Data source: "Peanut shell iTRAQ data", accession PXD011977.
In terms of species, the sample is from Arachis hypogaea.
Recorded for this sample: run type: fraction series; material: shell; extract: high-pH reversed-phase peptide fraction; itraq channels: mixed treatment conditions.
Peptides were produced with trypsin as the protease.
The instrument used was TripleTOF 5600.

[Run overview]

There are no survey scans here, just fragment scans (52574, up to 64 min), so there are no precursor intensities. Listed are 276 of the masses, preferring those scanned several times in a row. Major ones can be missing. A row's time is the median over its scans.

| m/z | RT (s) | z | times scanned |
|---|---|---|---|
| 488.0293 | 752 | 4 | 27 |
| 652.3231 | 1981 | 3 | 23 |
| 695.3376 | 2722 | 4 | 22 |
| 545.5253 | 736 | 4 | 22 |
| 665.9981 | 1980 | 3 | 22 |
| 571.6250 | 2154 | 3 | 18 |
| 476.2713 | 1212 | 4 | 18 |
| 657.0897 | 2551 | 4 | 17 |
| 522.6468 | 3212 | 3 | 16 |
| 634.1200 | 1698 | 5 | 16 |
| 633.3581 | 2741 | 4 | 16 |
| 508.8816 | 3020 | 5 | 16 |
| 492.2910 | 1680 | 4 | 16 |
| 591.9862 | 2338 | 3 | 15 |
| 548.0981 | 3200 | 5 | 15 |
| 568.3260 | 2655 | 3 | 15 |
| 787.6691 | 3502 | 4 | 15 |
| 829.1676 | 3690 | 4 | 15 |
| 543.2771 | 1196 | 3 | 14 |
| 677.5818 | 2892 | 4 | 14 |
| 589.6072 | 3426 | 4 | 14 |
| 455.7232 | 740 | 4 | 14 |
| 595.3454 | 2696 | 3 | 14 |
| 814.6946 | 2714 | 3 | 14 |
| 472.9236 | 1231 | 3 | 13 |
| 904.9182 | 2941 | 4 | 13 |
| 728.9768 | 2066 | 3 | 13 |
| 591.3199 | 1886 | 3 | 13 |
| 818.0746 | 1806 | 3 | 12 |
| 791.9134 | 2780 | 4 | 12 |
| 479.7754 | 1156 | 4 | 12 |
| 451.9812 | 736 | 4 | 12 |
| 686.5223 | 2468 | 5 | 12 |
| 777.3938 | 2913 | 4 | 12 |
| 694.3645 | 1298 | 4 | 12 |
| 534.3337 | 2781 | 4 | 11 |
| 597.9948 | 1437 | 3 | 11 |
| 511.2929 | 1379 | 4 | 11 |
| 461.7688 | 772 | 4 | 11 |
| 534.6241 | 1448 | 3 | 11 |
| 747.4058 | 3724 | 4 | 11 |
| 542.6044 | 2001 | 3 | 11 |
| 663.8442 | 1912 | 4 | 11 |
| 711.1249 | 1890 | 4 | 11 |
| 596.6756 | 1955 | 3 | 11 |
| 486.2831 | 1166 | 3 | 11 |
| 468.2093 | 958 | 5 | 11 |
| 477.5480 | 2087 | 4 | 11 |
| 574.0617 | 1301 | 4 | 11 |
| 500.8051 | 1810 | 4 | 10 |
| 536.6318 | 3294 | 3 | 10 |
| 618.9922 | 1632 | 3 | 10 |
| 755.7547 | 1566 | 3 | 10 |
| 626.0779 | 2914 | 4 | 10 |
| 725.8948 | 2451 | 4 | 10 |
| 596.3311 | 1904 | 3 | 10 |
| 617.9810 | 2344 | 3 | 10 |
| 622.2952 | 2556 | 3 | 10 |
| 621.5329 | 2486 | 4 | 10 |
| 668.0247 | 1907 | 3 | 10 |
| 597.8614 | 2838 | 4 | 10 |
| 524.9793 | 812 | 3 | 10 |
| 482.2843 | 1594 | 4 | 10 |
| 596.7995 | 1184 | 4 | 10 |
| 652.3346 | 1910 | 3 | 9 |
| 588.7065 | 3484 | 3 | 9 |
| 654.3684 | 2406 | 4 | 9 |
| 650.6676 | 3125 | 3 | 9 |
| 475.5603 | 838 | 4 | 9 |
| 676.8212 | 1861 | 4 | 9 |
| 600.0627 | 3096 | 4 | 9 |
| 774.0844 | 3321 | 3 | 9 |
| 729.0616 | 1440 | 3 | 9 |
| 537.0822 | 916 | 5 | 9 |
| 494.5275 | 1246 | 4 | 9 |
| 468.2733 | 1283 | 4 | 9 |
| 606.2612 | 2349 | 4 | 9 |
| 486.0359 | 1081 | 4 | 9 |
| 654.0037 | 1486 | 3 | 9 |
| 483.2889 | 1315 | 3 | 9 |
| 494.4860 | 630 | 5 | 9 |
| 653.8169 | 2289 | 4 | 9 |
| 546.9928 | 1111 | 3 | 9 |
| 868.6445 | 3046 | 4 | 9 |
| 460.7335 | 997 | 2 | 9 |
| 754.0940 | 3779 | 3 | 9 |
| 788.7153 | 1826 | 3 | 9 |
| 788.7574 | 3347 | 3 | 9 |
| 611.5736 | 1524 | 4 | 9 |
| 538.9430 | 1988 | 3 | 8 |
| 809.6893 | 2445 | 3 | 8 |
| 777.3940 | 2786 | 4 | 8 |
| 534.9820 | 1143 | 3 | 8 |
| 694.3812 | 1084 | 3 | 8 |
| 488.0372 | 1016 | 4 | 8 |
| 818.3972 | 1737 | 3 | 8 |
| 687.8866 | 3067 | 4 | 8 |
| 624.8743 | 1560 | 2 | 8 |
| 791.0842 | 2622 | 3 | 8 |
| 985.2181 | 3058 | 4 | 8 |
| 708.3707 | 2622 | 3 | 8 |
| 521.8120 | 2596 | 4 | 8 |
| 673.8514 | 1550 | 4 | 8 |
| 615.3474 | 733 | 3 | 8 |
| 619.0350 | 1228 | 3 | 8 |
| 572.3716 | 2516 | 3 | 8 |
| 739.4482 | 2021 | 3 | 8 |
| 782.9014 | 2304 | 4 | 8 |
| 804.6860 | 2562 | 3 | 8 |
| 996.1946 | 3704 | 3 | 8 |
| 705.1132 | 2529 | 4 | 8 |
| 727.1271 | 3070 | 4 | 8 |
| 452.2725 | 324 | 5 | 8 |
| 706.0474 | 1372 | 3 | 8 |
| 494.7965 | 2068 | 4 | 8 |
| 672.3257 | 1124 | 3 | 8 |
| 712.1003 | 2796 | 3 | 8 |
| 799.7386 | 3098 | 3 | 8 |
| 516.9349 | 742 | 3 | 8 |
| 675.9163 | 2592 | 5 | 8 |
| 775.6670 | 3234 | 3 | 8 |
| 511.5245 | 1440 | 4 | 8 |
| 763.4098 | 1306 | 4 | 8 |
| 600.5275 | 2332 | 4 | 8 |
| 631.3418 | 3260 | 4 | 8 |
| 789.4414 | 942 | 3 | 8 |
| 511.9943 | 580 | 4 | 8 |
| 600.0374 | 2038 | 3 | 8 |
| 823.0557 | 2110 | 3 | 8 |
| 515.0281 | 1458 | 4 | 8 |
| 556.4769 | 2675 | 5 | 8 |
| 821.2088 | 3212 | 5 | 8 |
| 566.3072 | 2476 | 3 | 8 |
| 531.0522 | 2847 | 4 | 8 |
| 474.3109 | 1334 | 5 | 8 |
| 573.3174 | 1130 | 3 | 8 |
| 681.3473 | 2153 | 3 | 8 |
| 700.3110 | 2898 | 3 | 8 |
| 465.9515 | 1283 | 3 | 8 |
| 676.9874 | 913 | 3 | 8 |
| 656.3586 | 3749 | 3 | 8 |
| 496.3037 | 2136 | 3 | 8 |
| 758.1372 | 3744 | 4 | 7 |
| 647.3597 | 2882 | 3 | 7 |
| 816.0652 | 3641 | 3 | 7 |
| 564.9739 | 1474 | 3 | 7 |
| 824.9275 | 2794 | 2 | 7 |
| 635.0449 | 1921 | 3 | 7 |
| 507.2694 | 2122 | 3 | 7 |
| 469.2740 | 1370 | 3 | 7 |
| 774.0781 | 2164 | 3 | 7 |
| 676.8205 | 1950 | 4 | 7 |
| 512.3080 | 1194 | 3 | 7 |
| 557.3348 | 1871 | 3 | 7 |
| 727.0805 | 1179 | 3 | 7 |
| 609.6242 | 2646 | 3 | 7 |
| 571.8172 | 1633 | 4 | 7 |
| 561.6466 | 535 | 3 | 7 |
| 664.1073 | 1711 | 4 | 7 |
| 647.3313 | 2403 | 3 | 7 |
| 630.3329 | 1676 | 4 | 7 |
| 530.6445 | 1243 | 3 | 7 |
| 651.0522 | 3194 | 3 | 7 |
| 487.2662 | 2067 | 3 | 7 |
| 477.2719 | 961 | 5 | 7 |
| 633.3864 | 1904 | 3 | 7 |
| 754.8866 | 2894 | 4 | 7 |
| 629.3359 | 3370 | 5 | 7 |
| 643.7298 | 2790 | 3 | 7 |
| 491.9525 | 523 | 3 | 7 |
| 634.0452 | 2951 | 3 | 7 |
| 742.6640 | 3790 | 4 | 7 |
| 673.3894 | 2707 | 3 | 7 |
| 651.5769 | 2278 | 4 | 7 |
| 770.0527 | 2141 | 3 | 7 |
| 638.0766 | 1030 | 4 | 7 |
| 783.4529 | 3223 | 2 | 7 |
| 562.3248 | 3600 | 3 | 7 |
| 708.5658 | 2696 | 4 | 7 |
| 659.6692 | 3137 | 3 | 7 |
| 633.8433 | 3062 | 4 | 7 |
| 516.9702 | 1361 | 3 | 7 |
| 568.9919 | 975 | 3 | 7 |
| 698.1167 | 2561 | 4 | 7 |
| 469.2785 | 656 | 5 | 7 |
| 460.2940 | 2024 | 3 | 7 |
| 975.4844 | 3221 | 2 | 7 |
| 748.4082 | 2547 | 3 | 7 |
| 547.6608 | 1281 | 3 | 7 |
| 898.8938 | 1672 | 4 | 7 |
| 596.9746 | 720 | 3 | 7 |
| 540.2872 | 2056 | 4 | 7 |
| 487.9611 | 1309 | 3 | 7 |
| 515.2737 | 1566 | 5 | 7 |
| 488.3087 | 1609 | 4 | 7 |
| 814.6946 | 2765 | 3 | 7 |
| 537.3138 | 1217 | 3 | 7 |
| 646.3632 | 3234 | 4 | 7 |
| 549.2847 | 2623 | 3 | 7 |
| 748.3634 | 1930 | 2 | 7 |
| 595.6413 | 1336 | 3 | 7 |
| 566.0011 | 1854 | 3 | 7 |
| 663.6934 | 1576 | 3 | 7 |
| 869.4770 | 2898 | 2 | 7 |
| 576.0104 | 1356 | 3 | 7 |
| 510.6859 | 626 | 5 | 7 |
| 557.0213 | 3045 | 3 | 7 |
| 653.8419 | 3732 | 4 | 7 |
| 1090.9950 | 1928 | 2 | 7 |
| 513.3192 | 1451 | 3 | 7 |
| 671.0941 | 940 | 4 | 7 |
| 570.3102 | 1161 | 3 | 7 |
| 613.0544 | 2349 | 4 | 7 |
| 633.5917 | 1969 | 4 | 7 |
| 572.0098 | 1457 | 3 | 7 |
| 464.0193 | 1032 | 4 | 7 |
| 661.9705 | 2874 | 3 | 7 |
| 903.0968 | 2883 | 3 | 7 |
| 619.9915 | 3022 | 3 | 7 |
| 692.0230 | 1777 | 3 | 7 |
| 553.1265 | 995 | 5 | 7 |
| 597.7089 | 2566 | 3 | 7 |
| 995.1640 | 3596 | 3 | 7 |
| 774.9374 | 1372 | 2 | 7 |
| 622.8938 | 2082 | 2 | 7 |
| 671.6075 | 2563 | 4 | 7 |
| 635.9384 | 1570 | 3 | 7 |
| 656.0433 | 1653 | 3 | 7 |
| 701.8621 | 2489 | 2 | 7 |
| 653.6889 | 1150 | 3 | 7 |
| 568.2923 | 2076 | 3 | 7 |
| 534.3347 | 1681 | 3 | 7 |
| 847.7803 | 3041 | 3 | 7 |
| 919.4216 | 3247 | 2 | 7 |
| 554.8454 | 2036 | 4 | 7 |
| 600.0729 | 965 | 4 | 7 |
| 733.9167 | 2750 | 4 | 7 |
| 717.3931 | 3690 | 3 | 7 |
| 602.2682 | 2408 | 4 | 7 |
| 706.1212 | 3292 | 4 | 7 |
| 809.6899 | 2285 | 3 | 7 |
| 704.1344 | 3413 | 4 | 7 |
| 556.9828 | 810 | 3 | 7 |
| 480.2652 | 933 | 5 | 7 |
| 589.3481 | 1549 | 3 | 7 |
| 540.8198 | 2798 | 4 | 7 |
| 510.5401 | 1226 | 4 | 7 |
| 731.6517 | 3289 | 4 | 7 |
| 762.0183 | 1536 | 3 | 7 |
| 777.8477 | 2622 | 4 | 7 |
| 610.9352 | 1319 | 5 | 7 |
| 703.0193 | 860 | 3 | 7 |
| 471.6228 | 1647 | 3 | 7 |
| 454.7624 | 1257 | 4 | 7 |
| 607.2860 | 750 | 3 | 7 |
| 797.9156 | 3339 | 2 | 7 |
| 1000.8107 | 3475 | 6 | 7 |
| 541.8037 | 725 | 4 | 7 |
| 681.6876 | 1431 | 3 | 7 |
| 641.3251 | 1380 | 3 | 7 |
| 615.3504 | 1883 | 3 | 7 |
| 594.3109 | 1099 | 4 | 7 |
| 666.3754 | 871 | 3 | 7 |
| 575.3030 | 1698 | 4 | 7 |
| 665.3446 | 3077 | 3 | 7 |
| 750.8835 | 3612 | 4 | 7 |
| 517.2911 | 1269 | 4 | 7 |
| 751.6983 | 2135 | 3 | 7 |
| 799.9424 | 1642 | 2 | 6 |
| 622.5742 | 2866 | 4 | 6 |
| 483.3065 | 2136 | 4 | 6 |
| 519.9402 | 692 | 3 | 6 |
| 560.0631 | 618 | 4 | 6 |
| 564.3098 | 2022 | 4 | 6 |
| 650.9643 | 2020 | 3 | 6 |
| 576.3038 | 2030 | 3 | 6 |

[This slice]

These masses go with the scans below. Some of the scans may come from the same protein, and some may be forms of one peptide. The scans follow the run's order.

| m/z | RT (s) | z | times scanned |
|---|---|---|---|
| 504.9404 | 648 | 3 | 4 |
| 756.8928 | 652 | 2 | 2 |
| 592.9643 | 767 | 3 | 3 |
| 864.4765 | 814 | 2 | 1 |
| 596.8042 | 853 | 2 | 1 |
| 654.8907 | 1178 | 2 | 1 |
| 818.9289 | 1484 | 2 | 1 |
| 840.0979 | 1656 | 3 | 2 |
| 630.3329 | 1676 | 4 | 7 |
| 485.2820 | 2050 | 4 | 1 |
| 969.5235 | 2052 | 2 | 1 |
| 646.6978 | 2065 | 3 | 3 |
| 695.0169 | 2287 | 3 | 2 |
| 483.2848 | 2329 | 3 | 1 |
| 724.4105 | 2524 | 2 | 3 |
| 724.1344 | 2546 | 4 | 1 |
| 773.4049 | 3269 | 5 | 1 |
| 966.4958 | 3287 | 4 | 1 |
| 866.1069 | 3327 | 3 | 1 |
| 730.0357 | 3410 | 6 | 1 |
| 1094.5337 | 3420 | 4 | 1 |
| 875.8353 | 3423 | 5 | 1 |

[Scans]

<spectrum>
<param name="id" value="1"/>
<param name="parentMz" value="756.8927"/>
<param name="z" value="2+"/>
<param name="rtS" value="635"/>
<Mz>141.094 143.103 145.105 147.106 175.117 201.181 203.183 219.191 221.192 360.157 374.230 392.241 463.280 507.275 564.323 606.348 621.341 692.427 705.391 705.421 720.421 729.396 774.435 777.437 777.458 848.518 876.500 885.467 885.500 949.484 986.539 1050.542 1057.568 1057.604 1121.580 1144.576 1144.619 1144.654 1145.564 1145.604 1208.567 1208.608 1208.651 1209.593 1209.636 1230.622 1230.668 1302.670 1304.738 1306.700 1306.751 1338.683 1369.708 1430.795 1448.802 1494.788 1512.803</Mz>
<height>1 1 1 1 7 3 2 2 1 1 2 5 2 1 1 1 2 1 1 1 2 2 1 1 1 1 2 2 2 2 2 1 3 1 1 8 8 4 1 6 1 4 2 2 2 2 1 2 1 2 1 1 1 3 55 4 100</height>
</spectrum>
Best hit: [iTRAQ8plex]-SATGVGVM[Oxidation]LSDR - 90%
From: S-(hydroxymethyl)glutathione dehydrogenase (Ahy_A06g027814, A0A445CPZ0)
Labelled peaks:
y1 175.117
y9 949.484
y10 1050.542
y11 1121.580
b1 392.241
b2 463.280
b3 564.323
b4 621.341
b5 720.421
b6 777.437
b7 876.500
b11 1338.683
y3-17 360.157

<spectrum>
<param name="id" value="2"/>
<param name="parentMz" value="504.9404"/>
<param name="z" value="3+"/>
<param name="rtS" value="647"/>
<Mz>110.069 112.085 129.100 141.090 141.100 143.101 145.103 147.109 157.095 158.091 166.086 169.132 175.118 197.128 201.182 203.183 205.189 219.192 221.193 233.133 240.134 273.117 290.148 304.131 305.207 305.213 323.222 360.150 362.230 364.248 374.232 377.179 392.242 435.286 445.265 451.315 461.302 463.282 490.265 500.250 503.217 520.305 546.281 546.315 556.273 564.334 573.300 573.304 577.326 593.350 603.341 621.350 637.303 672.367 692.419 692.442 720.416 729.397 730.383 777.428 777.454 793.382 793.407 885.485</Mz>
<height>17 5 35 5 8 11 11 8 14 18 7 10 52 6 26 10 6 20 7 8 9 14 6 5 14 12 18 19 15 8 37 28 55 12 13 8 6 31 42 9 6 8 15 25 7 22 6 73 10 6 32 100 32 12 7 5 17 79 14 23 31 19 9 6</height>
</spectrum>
Same neutral mass as scan 1, in a different charge state and at about the same time. The peaks in common include scan 1's b1, b2, b3, b4, b5, b6 and y1.
Best hit: [iTRAQ8plex]-SATGVGVM[Oxidation]LSDR - 99%
From: S-(hydroxymethyl)glutathione dehydrogenase (Ahy_A06g027814, A0A445CPZ0)
Labelled peaks:
y1 175.118
y2 290.148
y3 377.179
y4 490.265
y5 637.303
y7 793.382
b1 392.242
b2 463.282
b3 564.334
b4 621.350
b5 720.416
b6 777.428
y1-17 158.091
y2-17 273.117
y3-17 360.150
y5-64 573.300
y6-64 672.367
y9-64 885.485
b2-18 445.265
b3-18 546.315
b4-18 603.341
a1 364.248
a2 435.286
a5 692.419
internal GV 157.095
internal GVM[Oxidation] 304.131
imm(R-17) 112.085
intact tag 305.213

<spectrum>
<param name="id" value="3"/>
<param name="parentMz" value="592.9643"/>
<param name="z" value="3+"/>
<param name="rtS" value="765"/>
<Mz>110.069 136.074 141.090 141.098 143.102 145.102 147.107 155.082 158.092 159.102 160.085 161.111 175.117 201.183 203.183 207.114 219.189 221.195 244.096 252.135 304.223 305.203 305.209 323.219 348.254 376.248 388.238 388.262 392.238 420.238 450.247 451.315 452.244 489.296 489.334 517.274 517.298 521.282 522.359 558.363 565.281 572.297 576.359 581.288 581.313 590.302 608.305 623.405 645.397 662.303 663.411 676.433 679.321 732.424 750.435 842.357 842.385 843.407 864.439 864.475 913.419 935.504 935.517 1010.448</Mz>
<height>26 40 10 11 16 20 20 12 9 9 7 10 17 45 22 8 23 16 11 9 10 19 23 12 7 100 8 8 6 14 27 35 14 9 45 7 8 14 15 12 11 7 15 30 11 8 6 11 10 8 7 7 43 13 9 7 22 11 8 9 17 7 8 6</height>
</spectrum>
Best hit: [iTRAQ8plex]-AISSSNAYNDQFR - 99%
From: Uncharacterized protein (Ahy_A04g017076, A0A445D9V9)
Labelled peaks:
y1 175.117
y3 450.247
y4 565.281
y5 679.321
y6 842.385
y7 913.419
b1 376.248
b2 489.334
b3 576.359
b5 750.435
b6 864.475
b7 935.504
y1-17 158.092
y8-17 1010.448
b3-18 558.363
b4-18 645.397
b5-18 732.424
a1 348.254
internal DQ 244.096
imm(Y) 136.074

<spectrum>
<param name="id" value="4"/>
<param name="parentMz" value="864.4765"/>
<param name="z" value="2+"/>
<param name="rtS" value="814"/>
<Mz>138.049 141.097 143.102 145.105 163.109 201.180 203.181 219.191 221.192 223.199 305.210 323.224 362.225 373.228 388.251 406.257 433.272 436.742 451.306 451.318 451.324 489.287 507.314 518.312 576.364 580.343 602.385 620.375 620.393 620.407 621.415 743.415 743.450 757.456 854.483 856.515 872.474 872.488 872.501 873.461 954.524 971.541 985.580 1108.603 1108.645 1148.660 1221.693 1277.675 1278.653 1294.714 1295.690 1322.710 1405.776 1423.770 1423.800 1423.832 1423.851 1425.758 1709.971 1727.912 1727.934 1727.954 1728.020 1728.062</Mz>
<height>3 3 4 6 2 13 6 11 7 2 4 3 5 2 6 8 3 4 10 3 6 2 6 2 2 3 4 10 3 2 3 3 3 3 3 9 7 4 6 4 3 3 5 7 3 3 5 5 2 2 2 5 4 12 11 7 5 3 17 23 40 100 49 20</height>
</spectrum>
Best hit: [iTRAQ8plex]-TTLHDLYEK[iTRAQ8plex] - 99%
From: Uncharacterized protein (Ahy_A04g017076, A0A445D9V9)
Labelled peaks:
y1 451.318
y3 743.415
y4 856.515
y5 971.541
y6 1108.603
y7 1221.693
y8 1322.710
b1 406.257
b2 507.314
b3 620.393
b4 757.456
b5 872.474
b5(2+) 436.742
b6 985.580
b8 1277.675
y5-17 954.524
b3-18 602.385
b5-18 854.483

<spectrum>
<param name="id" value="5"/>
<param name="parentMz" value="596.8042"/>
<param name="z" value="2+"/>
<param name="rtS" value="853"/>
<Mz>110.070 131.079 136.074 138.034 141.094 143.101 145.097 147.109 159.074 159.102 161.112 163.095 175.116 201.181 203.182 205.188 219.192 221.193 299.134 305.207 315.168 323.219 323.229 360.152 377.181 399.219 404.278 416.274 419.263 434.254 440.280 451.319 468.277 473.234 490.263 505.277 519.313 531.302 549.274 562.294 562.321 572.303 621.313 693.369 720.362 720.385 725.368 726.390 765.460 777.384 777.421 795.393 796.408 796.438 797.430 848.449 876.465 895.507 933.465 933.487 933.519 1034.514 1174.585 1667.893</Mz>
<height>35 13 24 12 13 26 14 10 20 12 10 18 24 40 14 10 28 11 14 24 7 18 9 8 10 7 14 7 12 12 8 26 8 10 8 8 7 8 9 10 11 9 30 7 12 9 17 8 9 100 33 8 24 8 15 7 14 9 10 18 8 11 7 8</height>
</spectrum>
Compared with scan 2, this peptide measures about 320.21 Da lighter. Shared peaks include scan 2's y1, y3 and y4.
Best hit: SATGVGVMLSDR - 99%
From: S-(hydroxymethyl)glutathione dehydrogenase (Ahy_A06g027814, A0A445CPZ0)
Labelled peaks:
y1 175.116
y3 377.181
y4 490.263
y5 621.313
y6 720.362
y7 777.384
y8 876.465
y9 933.487
y10 1034.514
b2 159.074
b6 473.234
b7 572.303
y3-17 360.152
b4-18 299.134
a2 131.079
internal TGVG 315.168

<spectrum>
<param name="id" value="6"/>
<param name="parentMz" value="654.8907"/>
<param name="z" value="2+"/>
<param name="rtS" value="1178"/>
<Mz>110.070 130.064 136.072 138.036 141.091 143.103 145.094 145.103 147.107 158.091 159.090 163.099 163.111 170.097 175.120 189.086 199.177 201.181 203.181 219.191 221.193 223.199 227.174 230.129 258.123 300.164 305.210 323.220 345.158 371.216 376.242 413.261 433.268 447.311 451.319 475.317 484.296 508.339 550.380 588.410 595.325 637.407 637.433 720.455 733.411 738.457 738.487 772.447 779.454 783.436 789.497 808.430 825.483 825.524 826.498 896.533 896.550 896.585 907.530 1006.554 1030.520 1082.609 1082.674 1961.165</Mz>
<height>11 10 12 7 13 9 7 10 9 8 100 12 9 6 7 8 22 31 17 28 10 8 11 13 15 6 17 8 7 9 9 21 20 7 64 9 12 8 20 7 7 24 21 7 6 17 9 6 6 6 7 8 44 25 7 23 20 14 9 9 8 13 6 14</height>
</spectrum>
Best hit: LLWASTSVK[iTRAQ8plex] - 99%
From: Uncharacterized protein (Ahy_A04g017076, A0A445D9V9)
Labelled peaks:
y1 451.319
y2 550.380
y3 637.407
y4 738.457
y5 825.483
y6 896.533
y7 1082.609
b2 227.174
b3 413.261
b4 484.296
y4-18 720.455
a2 199.177
internal ST 189.086
internal WA-28 230.129
internal WA 258.123
imm(W) 159.090
intact tag 305.210

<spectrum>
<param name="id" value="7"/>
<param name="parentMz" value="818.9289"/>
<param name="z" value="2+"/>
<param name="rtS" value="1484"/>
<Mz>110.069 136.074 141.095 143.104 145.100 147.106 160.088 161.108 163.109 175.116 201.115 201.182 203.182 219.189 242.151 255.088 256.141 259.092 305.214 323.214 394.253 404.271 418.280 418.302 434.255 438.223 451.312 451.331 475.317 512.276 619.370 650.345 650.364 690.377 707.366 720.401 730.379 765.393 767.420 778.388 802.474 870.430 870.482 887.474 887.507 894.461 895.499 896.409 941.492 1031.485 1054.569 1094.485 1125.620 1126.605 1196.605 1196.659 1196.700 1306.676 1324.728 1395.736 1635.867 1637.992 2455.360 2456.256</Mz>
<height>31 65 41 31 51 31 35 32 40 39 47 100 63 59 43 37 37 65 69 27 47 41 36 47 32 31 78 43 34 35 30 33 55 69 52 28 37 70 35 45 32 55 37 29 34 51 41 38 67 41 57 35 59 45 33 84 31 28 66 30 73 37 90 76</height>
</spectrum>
Best hit: AAVAQAALAYQLYQR - 99%
From: Uncharacterized protein (Ahy_A04g017076, A0A445D9V9)
Labelled peaks:
y1 175.116
y6 870.430
y7 941.492
y8 1054.569
y9 1125.620
y10 1196.659
y12 1395.736
b3 242.151
b6 512.276
imm(Y) 136.074

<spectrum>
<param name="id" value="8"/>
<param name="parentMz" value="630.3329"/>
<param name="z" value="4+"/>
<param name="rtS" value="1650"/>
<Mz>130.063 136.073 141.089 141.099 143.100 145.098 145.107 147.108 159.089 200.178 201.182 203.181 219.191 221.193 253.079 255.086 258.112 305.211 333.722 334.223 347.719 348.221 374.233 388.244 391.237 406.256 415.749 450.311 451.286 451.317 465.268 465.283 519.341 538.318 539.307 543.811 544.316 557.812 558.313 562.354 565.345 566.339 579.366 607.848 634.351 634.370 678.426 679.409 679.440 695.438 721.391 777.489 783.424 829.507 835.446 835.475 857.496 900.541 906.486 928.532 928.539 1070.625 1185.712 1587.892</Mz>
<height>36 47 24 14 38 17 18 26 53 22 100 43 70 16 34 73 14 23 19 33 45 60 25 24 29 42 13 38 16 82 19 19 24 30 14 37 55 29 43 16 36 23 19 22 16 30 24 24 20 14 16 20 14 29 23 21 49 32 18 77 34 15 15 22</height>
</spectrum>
Best hit: [iTRAQ8plex]-TIDSNASEAEGVYNALQK[iTRAQ8plex] - 90%
From: Uncharacterized protein (Ahy_A04g017076, A0A445D9V9)
Labelled peaks:
y1 451.317
y2 579.366
b1 406.256
b2 519.341
b3 634.370
b4 721.391
b5 835.446
b6 906.486
y2-17 562.354
imm(Y) 136.073
intact tag 305.211

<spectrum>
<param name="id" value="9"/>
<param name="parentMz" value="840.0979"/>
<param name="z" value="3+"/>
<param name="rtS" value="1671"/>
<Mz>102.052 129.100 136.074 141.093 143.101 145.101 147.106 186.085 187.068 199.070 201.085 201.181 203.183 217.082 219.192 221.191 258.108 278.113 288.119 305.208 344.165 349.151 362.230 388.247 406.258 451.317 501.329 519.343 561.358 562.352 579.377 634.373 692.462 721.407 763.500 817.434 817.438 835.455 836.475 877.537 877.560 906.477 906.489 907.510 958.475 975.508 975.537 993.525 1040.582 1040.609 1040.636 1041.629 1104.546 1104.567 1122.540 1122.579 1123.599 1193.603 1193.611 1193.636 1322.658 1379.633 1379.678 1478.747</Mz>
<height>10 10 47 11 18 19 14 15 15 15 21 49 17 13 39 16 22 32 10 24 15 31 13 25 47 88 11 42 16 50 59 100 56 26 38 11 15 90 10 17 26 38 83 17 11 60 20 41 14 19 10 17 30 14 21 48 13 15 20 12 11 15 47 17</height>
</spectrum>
Same neutral mass as scan 8, at another charge and at about the same time. The peaks in common include scan 8's b1, b2, b3, b4, b5, b6, y1 and y2.
Best hit: [iTRAQ8plex]-TIDSNASEAEGVYNALQK[iTRAQ8plex] - 99%
From: Uncharacterized protein (Ahy_A04g017076, A0A445D9V9)
Labelled peaks:
y1 451.317
y2 579.377
y3 692.462
y4 763.500
y5 877.537
y6 1040.609
b1 406.258
b2 519.343
b3 634.373
b4 721.407
b5 835.455
b6 906.489
b7 993.525
b8 1122.540
b9 1193.603
b10 1322.658
b11 1379.678
b12 1478.747
y2-17 562.352
b2-18 501.329
b5-18 817.438
b7-18 975.508
b8-18 1104.546
internal SE-18 199.070
internal SE 217.082
internal AEG 258.108
internal YN 278.113
internal ASE 288.119
internal YNA 349.151
imm(Y) 136.074

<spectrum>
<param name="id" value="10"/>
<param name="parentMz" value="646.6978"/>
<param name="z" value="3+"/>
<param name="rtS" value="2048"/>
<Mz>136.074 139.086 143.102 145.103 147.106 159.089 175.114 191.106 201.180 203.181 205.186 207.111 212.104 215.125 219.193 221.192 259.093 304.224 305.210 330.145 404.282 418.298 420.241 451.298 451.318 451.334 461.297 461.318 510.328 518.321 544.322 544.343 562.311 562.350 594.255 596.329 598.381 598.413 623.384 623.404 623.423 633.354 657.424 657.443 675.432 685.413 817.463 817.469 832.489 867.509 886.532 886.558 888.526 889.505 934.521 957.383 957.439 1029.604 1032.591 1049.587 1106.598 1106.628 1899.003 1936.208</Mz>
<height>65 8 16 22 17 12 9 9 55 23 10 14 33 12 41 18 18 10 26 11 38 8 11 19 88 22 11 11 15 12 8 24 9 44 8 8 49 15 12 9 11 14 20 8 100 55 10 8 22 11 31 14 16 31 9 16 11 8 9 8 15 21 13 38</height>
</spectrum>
Best hit: [iTRAQ8plex]-VGTLPNYGFSFK[iTRAQ8plex] - 99%
From: TPX2 C-terminal domain-containing protein (Ahy_A06g030441, A0A445CW71)
Labelled peaks:
y1 451.318
y2 598.381
y3 685.413
y4 832.489
y5 889.505
b1 404.282
b2 461.297
b3 562.350
b4 675.432
b6 886.532
b7 1049.587
b8 1106.628
b3-18 544.343
b4-18 657.424
internal PN 212.104
imm(Y) 136.074
intact tag 305.210

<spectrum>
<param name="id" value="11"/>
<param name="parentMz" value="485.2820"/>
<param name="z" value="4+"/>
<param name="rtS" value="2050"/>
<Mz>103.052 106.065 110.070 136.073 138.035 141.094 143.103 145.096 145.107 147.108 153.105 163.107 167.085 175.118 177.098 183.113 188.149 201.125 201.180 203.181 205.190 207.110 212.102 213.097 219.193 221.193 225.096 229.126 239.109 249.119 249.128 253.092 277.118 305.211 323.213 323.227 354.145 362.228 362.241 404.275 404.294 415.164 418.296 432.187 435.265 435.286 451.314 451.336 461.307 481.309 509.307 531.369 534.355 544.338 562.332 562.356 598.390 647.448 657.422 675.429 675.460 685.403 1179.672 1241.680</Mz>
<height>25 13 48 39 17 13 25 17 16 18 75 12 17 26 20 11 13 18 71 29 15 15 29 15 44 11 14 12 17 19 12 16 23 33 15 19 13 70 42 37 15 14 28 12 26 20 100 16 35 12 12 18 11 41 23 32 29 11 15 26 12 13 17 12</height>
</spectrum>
Same neutral mass as scan 10, in a different charge state and at about the same time. Shared peaks include that scan's b1, b2, b3, b4, y1 and y2.
Best hit: [iTRAQ8plex]-VGTLPNYGFSFK[iTRAQ8plex] - 99%
From: TPX2 C-terminal domain-containing protein (Ahy_A06g030441, A0A445CW71)
Labelled peaks:
y1 451.314
y2 598.390
b1 404.275
b2 461.307
b3 562.356
b4 675.429
b3-18 544.338
b4-18 657.422
a3 534.355
internal PNYG 432.187
imm(Y) 136.073
intact tag 305.211

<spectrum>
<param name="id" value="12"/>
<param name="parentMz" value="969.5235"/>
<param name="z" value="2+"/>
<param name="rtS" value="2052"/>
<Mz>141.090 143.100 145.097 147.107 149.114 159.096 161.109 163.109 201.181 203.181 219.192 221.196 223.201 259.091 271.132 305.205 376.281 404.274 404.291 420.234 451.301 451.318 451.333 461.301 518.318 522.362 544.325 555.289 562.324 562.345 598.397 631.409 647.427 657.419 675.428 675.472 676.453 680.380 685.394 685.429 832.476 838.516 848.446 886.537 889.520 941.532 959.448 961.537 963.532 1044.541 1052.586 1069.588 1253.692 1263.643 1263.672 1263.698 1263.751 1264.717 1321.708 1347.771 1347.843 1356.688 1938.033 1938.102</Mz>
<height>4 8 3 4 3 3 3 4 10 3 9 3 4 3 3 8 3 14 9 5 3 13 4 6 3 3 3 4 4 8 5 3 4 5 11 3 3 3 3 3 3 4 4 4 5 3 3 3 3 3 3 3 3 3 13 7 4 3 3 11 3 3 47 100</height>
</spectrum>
Same neutral mass as scan 10, at another charge and at about the same time. The peaks in common include scan 10's b2, b3, b4, b6, y1, y3, y4 and y5.
Best hit: [iTRAQ8plex]-VGTLPNYGFSFK[iTRAQ8plex] - 99%
From: TPX2 C-terminal domain-containing protein (Ahy_A06g030441, A0A445CW71)
Labelled peaks:
y1 451.318
y2 598.397
y3 685.429
y4 832.476
y5 889.520
y6 1052.586
y8 1263.672
b1 404.274
b2 461.301
b3 562.345
b4 675.428
b6 886.537
b9 1253.692
y9-17(2+) 680.380
b4-18 657.419
a1 376.281
parent 1938.102

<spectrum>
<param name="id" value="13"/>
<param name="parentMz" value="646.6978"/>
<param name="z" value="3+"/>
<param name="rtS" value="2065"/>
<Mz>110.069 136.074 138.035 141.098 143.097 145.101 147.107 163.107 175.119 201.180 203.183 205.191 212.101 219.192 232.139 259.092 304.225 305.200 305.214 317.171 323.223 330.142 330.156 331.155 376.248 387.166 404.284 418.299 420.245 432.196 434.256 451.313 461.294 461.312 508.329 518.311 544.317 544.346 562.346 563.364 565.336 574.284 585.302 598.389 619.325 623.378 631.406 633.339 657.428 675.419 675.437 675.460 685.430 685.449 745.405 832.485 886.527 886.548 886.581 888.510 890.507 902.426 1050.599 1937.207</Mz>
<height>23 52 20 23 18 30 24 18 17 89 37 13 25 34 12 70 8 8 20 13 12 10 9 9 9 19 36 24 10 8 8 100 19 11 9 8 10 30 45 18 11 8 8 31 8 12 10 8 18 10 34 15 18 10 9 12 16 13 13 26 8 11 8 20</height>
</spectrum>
Same precursor as scan 10 and at about the same time. The peaks in common include that scan's b2, b3, b4, b6, y1, y2, y3 and y4.
Best hit: [iTRAQ8plex]-VGTLPNYGFSFK[iTRAQ8plex] - 99%
From: TPX2 C-terminal domain-containing protein (Ahy_A06g030441, A0A445CW71)
Labelled peaks:
y1 451.313
y2 598.389
y3 685.430
y4 832.485
b1 404.284
b2 461.294
b3 562.346
b4 675.437
b6 886.527
b3-18 544.346
b4-18 657.428
imm(Y) 136.074
intact tag 305.214

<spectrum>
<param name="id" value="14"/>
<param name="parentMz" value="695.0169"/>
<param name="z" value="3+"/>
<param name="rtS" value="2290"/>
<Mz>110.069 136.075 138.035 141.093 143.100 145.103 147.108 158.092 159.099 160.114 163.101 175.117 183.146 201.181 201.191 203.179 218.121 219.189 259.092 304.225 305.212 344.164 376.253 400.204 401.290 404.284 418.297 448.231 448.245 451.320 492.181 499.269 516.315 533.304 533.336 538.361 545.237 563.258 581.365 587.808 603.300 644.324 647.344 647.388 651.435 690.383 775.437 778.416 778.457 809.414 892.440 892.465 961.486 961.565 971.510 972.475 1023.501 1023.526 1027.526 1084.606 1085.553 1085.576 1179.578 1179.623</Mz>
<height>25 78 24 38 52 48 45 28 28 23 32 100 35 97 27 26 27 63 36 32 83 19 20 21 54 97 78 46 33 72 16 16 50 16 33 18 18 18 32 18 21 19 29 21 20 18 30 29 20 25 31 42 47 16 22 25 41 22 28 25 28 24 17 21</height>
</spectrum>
Best hit: [iTRAQ8plex]-VENQEGVMNFDDILR - 99%
From: Pyruvate kinase (Ahy_A05g023588, A0A445D3V5)
Labelled peaks:
y1 175.117
y3 401.290
y4 516.315
y6 778.416
y7 892.440
y8 1023.501
y10 1179.578
b1 404.284
b4 775.437
b6 961.486
y1-17 158.092
intact tag 305.212

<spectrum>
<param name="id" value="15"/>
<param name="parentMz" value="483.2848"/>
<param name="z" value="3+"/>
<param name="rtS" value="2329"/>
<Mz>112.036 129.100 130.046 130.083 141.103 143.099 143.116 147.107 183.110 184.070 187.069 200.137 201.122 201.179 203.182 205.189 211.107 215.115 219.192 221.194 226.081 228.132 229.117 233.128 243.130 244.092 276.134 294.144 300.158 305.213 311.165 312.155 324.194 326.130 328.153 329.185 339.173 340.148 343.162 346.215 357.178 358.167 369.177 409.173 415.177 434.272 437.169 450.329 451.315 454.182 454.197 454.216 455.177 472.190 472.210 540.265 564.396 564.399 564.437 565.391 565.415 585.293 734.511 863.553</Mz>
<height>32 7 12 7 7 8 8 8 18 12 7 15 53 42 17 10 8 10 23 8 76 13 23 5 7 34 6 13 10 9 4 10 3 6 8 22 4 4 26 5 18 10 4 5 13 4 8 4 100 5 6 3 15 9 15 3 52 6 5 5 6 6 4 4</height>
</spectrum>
Best hit: [Acetyl]-SNIDIEGILK[iTRAQ8plex] - 99%
From: Pyruvate kinase (Ahy_A05g023588, A0A445D3V5)
Labelled peaks:
y1 451.315
y2 564.399
y4 734.511
y5 863.553
b2 244.092
b3 357.178
b4 472.210
b5 585.293
b2-18 226.081
b3-18 339.173
b3-17 340.148
b4-18 454.197
b4-17 455.177
a3 329.185
internal IEG 300.158
internal NID 343.162
intact tag 305.213

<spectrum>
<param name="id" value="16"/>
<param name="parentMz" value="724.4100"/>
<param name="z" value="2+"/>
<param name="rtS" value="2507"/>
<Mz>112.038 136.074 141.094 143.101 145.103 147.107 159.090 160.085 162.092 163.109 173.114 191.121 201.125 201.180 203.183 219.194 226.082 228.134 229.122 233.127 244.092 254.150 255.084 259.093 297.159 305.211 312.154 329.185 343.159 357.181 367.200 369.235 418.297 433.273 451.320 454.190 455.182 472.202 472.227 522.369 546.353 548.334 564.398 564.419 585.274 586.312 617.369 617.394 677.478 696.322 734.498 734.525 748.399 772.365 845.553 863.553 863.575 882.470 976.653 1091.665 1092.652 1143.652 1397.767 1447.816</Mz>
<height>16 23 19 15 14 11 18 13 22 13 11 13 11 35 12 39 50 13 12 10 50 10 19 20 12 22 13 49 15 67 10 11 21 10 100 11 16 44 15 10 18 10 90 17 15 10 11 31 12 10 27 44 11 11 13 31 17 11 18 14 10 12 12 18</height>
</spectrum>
Same neutral mass as scan 15, in a different charge state, but 3 min later. Recurring here: that scan's b2, b3, b4, y1, y2, y4 and y5.
Best hit: [Acetyl]-SNIDIEGILK[iTRAQ8plex] - 99%
From: Pyruvate kinase (Ahy_A05g023588, A0A445D3V5)
Labelled peaks:
y1 451.320
y2 564.398
y3 677.478
y4 734.498
y5 863.553
y6 976.653
y7 1091.665
b2 244.092
b3 357.181
b4 472.202
y5-18 845.553
b2-18 226.082
b4-18 454.190
b4-17 455.182
b6-18 696.322
a3 329.185
internal NI 228.134
internal NID 343.159
intact tag 305.211

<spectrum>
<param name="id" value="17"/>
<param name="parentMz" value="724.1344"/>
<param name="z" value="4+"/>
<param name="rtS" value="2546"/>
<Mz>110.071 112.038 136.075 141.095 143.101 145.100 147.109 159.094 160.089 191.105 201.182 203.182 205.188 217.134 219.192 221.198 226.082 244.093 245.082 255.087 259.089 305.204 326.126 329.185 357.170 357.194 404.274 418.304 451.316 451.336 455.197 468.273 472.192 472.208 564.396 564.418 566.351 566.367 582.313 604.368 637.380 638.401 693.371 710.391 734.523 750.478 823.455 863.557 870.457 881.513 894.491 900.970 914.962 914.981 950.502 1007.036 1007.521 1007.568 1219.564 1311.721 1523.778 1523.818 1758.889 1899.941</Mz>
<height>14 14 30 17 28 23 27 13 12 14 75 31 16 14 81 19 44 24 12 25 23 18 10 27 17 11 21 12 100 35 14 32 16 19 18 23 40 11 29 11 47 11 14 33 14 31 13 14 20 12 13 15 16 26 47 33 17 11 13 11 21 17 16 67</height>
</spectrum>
Best hit: [iTRAQ8plex]-YNAGIAFNRPDFSAALMLADK[iTRAQ8plex] - 99%
From: Mitochondrial outer membrane protein porin (Ahy_A01g001510, A0A445ENH5)
Labelled peaks:
y1 451.316
y2 566.351
y3 637.380
y4 750.478
y5 881.513
b1 468.273
b2 582.313
b4 710.391
b5 823.455
b6 894.491
b9 1311.721
b11 1523.778
b14(2+) 914.962
b15 1899.941
b15(2+) 950.502
b16(2+) 1007.036
b13-18(2+) 870.457
imm(Y) 136.075

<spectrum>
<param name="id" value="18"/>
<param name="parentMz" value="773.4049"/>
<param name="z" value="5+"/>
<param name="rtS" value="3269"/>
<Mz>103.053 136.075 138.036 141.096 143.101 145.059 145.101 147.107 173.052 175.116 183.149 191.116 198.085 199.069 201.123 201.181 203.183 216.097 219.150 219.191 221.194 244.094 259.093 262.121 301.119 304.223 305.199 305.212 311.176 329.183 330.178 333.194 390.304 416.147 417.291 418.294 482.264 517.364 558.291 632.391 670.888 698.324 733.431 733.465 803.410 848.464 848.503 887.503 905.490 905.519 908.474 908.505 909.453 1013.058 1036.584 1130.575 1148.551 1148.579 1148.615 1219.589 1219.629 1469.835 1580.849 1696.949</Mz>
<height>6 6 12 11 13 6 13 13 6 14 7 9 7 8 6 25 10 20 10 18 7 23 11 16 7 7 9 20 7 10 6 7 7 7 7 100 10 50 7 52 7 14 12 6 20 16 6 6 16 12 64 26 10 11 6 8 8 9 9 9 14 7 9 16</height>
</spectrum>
Best hit: [iTRAQ8plex]-LVDTN[Deamidated]GAGDAFVGGFLSQLVQEK[iTRAQ8plex]TIEEC[Carbamidomethyl]VR at M+1 - 80%
From: Adenosine kinase (Ahy_B06g082363, A0A444YNG0), if the peptide is right
Labelled peaks:
y1 175.116
b1 418.294
b2 517.364
b3 632.391
b4 733.431
b5 848.464
b6 905.490
b9 1148.579
b10 1219.629
b9-18 1130.575
a1 390.304
internal N[Deamidated]GA 244.094
internal GGF 262.121
internal LSQ 329.183
intact tag 305.212

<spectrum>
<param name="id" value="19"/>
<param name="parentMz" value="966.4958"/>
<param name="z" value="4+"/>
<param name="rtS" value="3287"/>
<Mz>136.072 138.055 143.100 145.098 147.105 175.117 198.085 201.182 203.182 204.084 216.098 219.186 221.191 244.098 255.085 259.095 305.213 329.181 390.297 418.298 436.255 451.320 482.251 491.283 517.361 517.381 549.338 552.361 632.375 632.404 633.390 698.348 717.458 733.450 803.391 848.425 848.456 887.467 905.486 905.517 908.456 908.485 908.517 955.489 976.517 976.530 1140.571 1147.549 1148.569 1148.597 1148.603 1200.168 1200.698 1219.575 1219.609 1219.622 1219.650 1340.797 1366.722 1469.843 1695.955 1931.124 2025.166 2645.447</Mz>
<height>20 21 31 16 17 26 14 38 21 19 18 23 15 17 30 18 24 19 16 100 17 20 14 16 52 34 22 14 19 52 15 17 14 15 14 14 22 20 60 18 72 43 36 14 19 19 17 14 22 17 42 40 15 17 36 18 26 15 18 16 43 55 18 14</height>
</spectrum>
Best hit: [iTRAQ8plex]-LVDTN[Deamidated]GAGDAFVGGFLSQLVQEK[iTRAQ8plex]TIEEC[Carbamidomethyl]VR at M+1 - 75%; [iTRAQ8plex]-LVDTN[Deamidated]GAGDAFVGGFLSQLVQ[Deamidated]EK[iTRAQ8plex]TIEEC[Carbamidomethyl]VR - 5%; [iTRAQ8plex]-LVDTN[Deamidated]GAGDAFVGGFLSQ[Deamidated]LVQEK[iTRAQ8plex]TIEEC[Carbamidomethyl]VR - 5%
From: Adenosine kinase (Ahy_B06g082363, A0A444YNG0)
Labelled peaks under the best match:
y1 175.117
b1 418.298
b2 517.361
b3 632.404
b4 733.450
b5 848.456
b6 905.486
b7 976.530
b9 1148.569
b10 1219.609
b6-18 887.467
a1 390.297
internal LSQ 329.181
intact tag 305.213

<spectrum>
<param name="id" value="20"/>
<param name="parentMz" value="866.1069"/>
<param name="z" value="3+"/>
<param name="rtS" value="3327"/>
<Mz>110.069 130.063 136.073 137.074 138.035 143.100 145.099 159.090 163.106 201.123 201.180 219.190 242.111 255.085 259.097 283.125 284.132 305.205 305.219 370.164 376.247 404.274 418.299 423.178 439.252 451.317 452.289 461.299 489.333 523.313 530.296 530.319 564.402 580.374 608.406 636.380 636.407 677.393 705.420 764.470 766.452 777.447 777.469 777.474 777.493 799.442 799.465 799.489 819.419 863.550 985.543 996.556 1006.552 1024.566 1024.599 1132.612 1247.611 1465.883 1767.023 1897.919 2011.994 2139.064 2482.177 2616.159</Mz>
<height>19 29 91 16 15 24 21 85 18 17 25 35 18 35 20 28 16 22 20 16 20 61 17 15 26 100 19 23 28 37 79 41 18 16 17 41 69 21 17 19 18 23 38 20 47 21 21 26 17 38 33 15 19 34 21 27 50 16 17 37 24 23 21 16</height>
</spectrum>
Best hit: unknown

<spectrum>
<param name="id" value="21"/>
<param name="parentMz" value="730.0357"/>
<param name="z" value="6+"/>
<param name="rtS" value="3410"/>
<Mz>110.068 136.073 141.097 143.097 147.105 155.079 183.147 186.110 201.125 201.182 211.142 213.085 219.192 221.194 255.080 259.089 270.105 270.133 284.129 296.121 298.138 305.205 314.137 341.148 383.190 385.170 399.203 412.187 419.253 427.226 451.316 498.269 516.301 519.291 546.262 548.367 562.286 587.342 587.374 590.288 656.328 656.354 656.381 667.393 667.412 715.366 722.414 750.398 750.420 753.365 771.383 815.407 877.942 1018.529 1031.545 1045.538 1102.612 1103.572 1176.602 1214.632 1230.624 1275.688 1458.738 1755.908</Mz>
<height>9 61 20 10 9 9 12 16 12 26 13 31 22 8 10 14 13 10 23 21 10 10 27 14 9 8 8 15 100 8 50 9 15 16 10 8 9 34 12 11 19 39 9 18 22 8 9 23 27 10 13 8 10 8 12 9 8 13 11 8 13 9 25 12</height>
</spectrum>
Best hit: [iTRAQ8plex]-NPAYPDTLYVAPLIGPDTVSTMPDQALQAFIDHGTVSR - 90%
From: Uncharacterized protein (Ahy_A04g017076, A0A445D9V9)
Labelled peaks:
y5 519.291
y6 656.354
y7 771.383
y9 1031.545
y11 1230.624
y16(2+) 877.942
b1 419.253
b2 516.301
b3 587.342
b4 750.420
b8 1176.602
y7-18 753.365
y33-18(2+) 1755.908
b7-18 1045.538
a4 722.414
internal PDT 314.137
internal PDQ 341.148
internal IGPD 383.190
imm(Y) 136.073

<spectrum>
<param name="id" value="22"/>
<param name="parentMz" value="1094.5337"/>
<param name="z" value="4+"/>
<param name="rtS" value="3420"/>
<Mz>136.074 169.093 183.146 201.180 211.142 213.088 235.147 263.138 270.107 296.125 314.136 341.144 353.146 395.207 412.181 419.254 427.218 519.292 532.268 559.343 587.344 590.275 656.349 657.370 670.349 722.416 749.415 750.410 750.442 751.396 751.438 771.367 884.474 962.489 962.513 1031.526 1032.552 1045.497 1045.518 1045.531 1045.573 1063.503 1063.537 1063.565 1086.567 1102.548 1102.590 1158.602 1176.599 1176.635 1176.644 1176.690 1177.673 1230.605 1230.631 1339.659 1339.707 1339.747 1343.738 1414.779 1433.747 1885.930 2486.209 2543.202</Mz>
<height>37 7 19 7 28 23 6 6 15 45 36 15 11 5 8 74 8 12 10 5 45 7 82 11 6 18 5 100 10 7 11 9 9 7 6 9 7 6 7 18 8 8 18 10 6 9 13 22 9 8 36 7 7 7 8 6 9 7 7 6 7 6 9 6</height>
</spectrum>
The same neutral mass as scan 21, in a different charge state and at about the same time. Recurring here: scan 21's b1, b3, b4, y5, y6, y7, y9 and y11.
Best hit: [iTRAQ8plex]-NPAYPDTLYVAPLIGPDTVSTMPDQALQAFIDHGTVSR - 90%
From: Uncharacterized protein (Ahy_A04g017076, A0A445D9V9)
Labelled peaks:
y5 519.292
y6 656.349
y7 771.367
y8 884.474
y9 1031.526
y10 1102.548
y11 1230.631
y17 1885.930
y23 2486.209
y24 2543.202
y27(2+) 1433.747
b1 419.254
b3 587.344
b4 750.410
b6 962.489
b7 1063.537
b8 1176.635
b9 1339.707
b7-18 1045.531
b8-18 1158.602
a3 559.343
a4 722.416
internal PD 213.088
internal YV 263.138
internal GPD 270.107
internal PDT-18 296.125
internal PDT 314.136
internal PDQ 341.144
internal HGTV 395.207
internal PDQA 412.181
internal PDTL 427.218
imm(Y) 136.074

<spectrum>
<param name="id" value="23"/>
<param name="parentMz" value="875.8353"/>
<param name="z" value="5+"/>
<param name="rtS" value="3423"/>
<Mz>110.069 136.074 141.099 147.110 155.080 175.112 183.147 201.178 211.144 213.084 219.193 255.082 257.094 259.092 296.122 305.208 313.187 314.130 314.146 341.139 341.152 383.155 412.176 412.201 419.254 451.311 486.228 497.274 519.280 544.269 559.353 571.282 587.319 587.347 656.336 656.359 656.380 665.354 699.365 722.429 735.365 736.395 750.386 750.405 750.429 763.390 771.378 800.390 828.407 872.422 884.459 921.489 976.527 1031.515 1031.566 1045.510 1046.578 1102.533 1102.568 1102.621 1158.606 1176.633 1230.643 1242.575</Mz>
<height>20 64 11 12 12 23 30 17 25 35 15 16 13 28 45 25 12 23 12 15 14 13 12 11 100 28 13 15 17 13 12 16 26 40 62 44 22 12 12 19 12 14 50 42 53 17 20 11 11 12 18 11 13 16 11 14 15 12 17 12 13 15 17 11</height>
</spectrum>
Same neutral mass as scan 21, in a different charge state and at about the same time. Shared peaks include that scan's b1, b3, b4, y5, y6, y7 and y11.
Best hit: [iTRAQ8plex]-NPAYPDTLYVAPLIGPDTVSTMPDQALQAFIDHGTVSR - 90%
From: Uncharacterized protein (Ahy_A04g017076, A0A445D9V9)
Labelled peaks:
y5 519.280
y6 656.359
y7 771.378
y8 884.459
y9 1031.515
y10 1102.568
y11 1230.643
b1 419.254
b3 587.347
b4 750.405
b8 1176.633
y13-17(2+) 699.365
y14-17(2+) 763.390
b7-18 1045.510
b8-18 1158.606
a3 559.353
internal QAL 313.187
imm(H) 110.069
imm(Y) 136.074

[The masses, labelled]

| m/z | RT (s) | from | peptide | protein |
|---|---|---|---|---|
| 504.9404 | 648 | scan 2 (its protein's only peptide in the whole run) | [iTRAQ8plex]-SATGVGVM[Oxidation]LSDR | S-(hydroxymethyl)glutathione dehydrogenase (A0A445CPZ0) (rests on one peptide) |
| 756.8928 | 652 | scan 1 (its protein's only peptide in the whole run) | [iTRAQ8plex]-SATGVGVM[Oxidation]LSDR | S-(hydroxymethyl)glutathione dehydrogenase (A0A445CPZ0) (rests on one peptide) |
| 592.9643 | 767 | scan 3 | [iTRAQ8plex]-AISSSNAYNDQFR | Uncharacterized protein (A0A445D9V9) |
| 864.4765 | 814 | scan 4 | [iTRAQ8plex]-TTLHDLYEK[iTRAQ8plex] | Uncharacterized protein (A0A445D9V9) |
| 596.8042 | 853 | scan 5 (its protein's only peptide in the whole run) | SATGVGVMLSDR | S-(hydroxymethyl)glutathione dehydrogenase (A0A445CPZ0) (rests on one peptide) |
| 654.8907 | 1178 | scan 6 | LLWASTSVK[iTRAQ8plex] | Uncharacterized protein (A0A445D9V9) |
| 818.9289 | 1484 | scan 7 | AAVAQAALAYQLYQR | Uncharacterized protein (A0A445D9V9) |
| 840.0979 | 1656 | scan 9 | [iTRAQ8plex]-TIDSNASEAEGVYNALQK[iTRAQ8plex] | Uncharacterized protein (A0A445D9V9) |
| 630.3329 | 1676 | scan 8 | [iTRAQ8plex]-TIDSNASEAEGVYNALQK[iTRAQ8plex] | Uncharacterized protein (A0A445D9V9) |
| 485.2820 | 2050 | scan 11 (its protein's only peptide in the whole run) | [iTRAQ8plex]-VGTLPNYGFSFK[iTRAQ8plex] | TPX2 C-terminal domain-containing protein (A0A445CW71) (rests on one peptide) |
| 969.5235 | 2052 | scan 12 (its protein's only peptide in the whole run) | [iTRAQ8plex]-VGTLPNYGFSFK[iTRAQ8plex] | TPX2 C-terminal domain-containing protein (A0A445CW71) (rests on one peptide) |
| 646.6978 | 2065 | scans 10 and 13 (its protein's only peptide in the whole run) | [iTRAQ8plex]-VGTLPNYGFSFK[iTRAQ8plex] | TPX2 C-terminal domain-containing protein (A0A445CW71) (rests on one peptide) |
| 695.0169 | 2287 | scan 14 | [iTRAQ8plex]-VENQEGVMNFDDILR | Pyruvate kinase (A0A445D3V5) |
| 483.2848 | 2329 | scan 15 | [Acetyl]-SNIDIEGILK[iTRAQ8plex] | Pyruvate kinase (A0A445D3V5) |
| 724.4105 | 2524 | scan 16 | [Acetyl]-SNIDIEGILK[iTRAQ8plex] | Pyruvate kinase (A0A445D3V5) |
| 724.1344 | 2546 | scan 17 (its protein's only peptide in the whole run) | [iTRAQ8plex]-YNAGIAFNRPDFSAALMLADK[iTRAQ8plex] | Mitochondrial outer membrane protein porin (A0A445ENH5) (rests on one peptide) |
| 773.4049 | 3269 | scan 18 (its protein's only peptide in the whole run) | [iTRAQ8plex]-LVDTN[Deamidated]GAGDAFVGGFLSQLVQEK[iTRAQ8plex]TIEEC[Carbamidomethyl]VR at M+1 (uncertain) | Adenosine kinase (A0A444YNG0), if the peptide is right (rests on one peptide) |
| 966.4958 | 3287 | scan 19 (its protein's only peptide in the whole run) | [iTRAQ8plex]-LVDTN[Deamidated]GAGDAFVGGFLSQLVQEK[iTRAQ8plex]TIEEC[Carbamidomethyl]VR at M+1 (modification uncertain) | Adenosine kinase (A0A444YNG0) (rests on one peptide) |
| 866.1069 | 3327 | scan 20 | not assigned | - |
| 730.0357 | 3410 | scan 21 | [iTRAQ8plex]-NPAYPDTLYVAPLIGPDTVSTMPDQALQAFIDHGTVSR | Uncharacterized protein (A0A445D9V9) |
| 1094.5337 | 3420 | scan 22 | [iTRAQ8plex]-NPAYPDTLYVAPLIGPDTVSTMPDQALQAFIDHGTVSR | Uncharacterized protein (A0A445D9V9) |
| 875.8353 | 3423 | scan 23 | [iTRAQ8plex]-NPAYPDTLYVAPLIGPDTVSTMPDQALQAFIDHGTVSR | Uncharacterized protein (A0A445D9V9) |

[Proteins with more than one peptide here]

- Scans 3, 4, 6, 7, 8, 9, 21, 22 and 23: 6 peptides of Uncharacterized protein (Ahy_A04g017076, A0A445D9V9). These scans cover residues 74-82, 120-132, 296-310 and 330-394 of its 436 residues.
- Scans 14, 15 and 16: 2 peptides of Pyruvate kinase (Ahy_A05g023588, A0A445D3V5). These scans cover residues 2-11 and 241-255 of its 510 residues.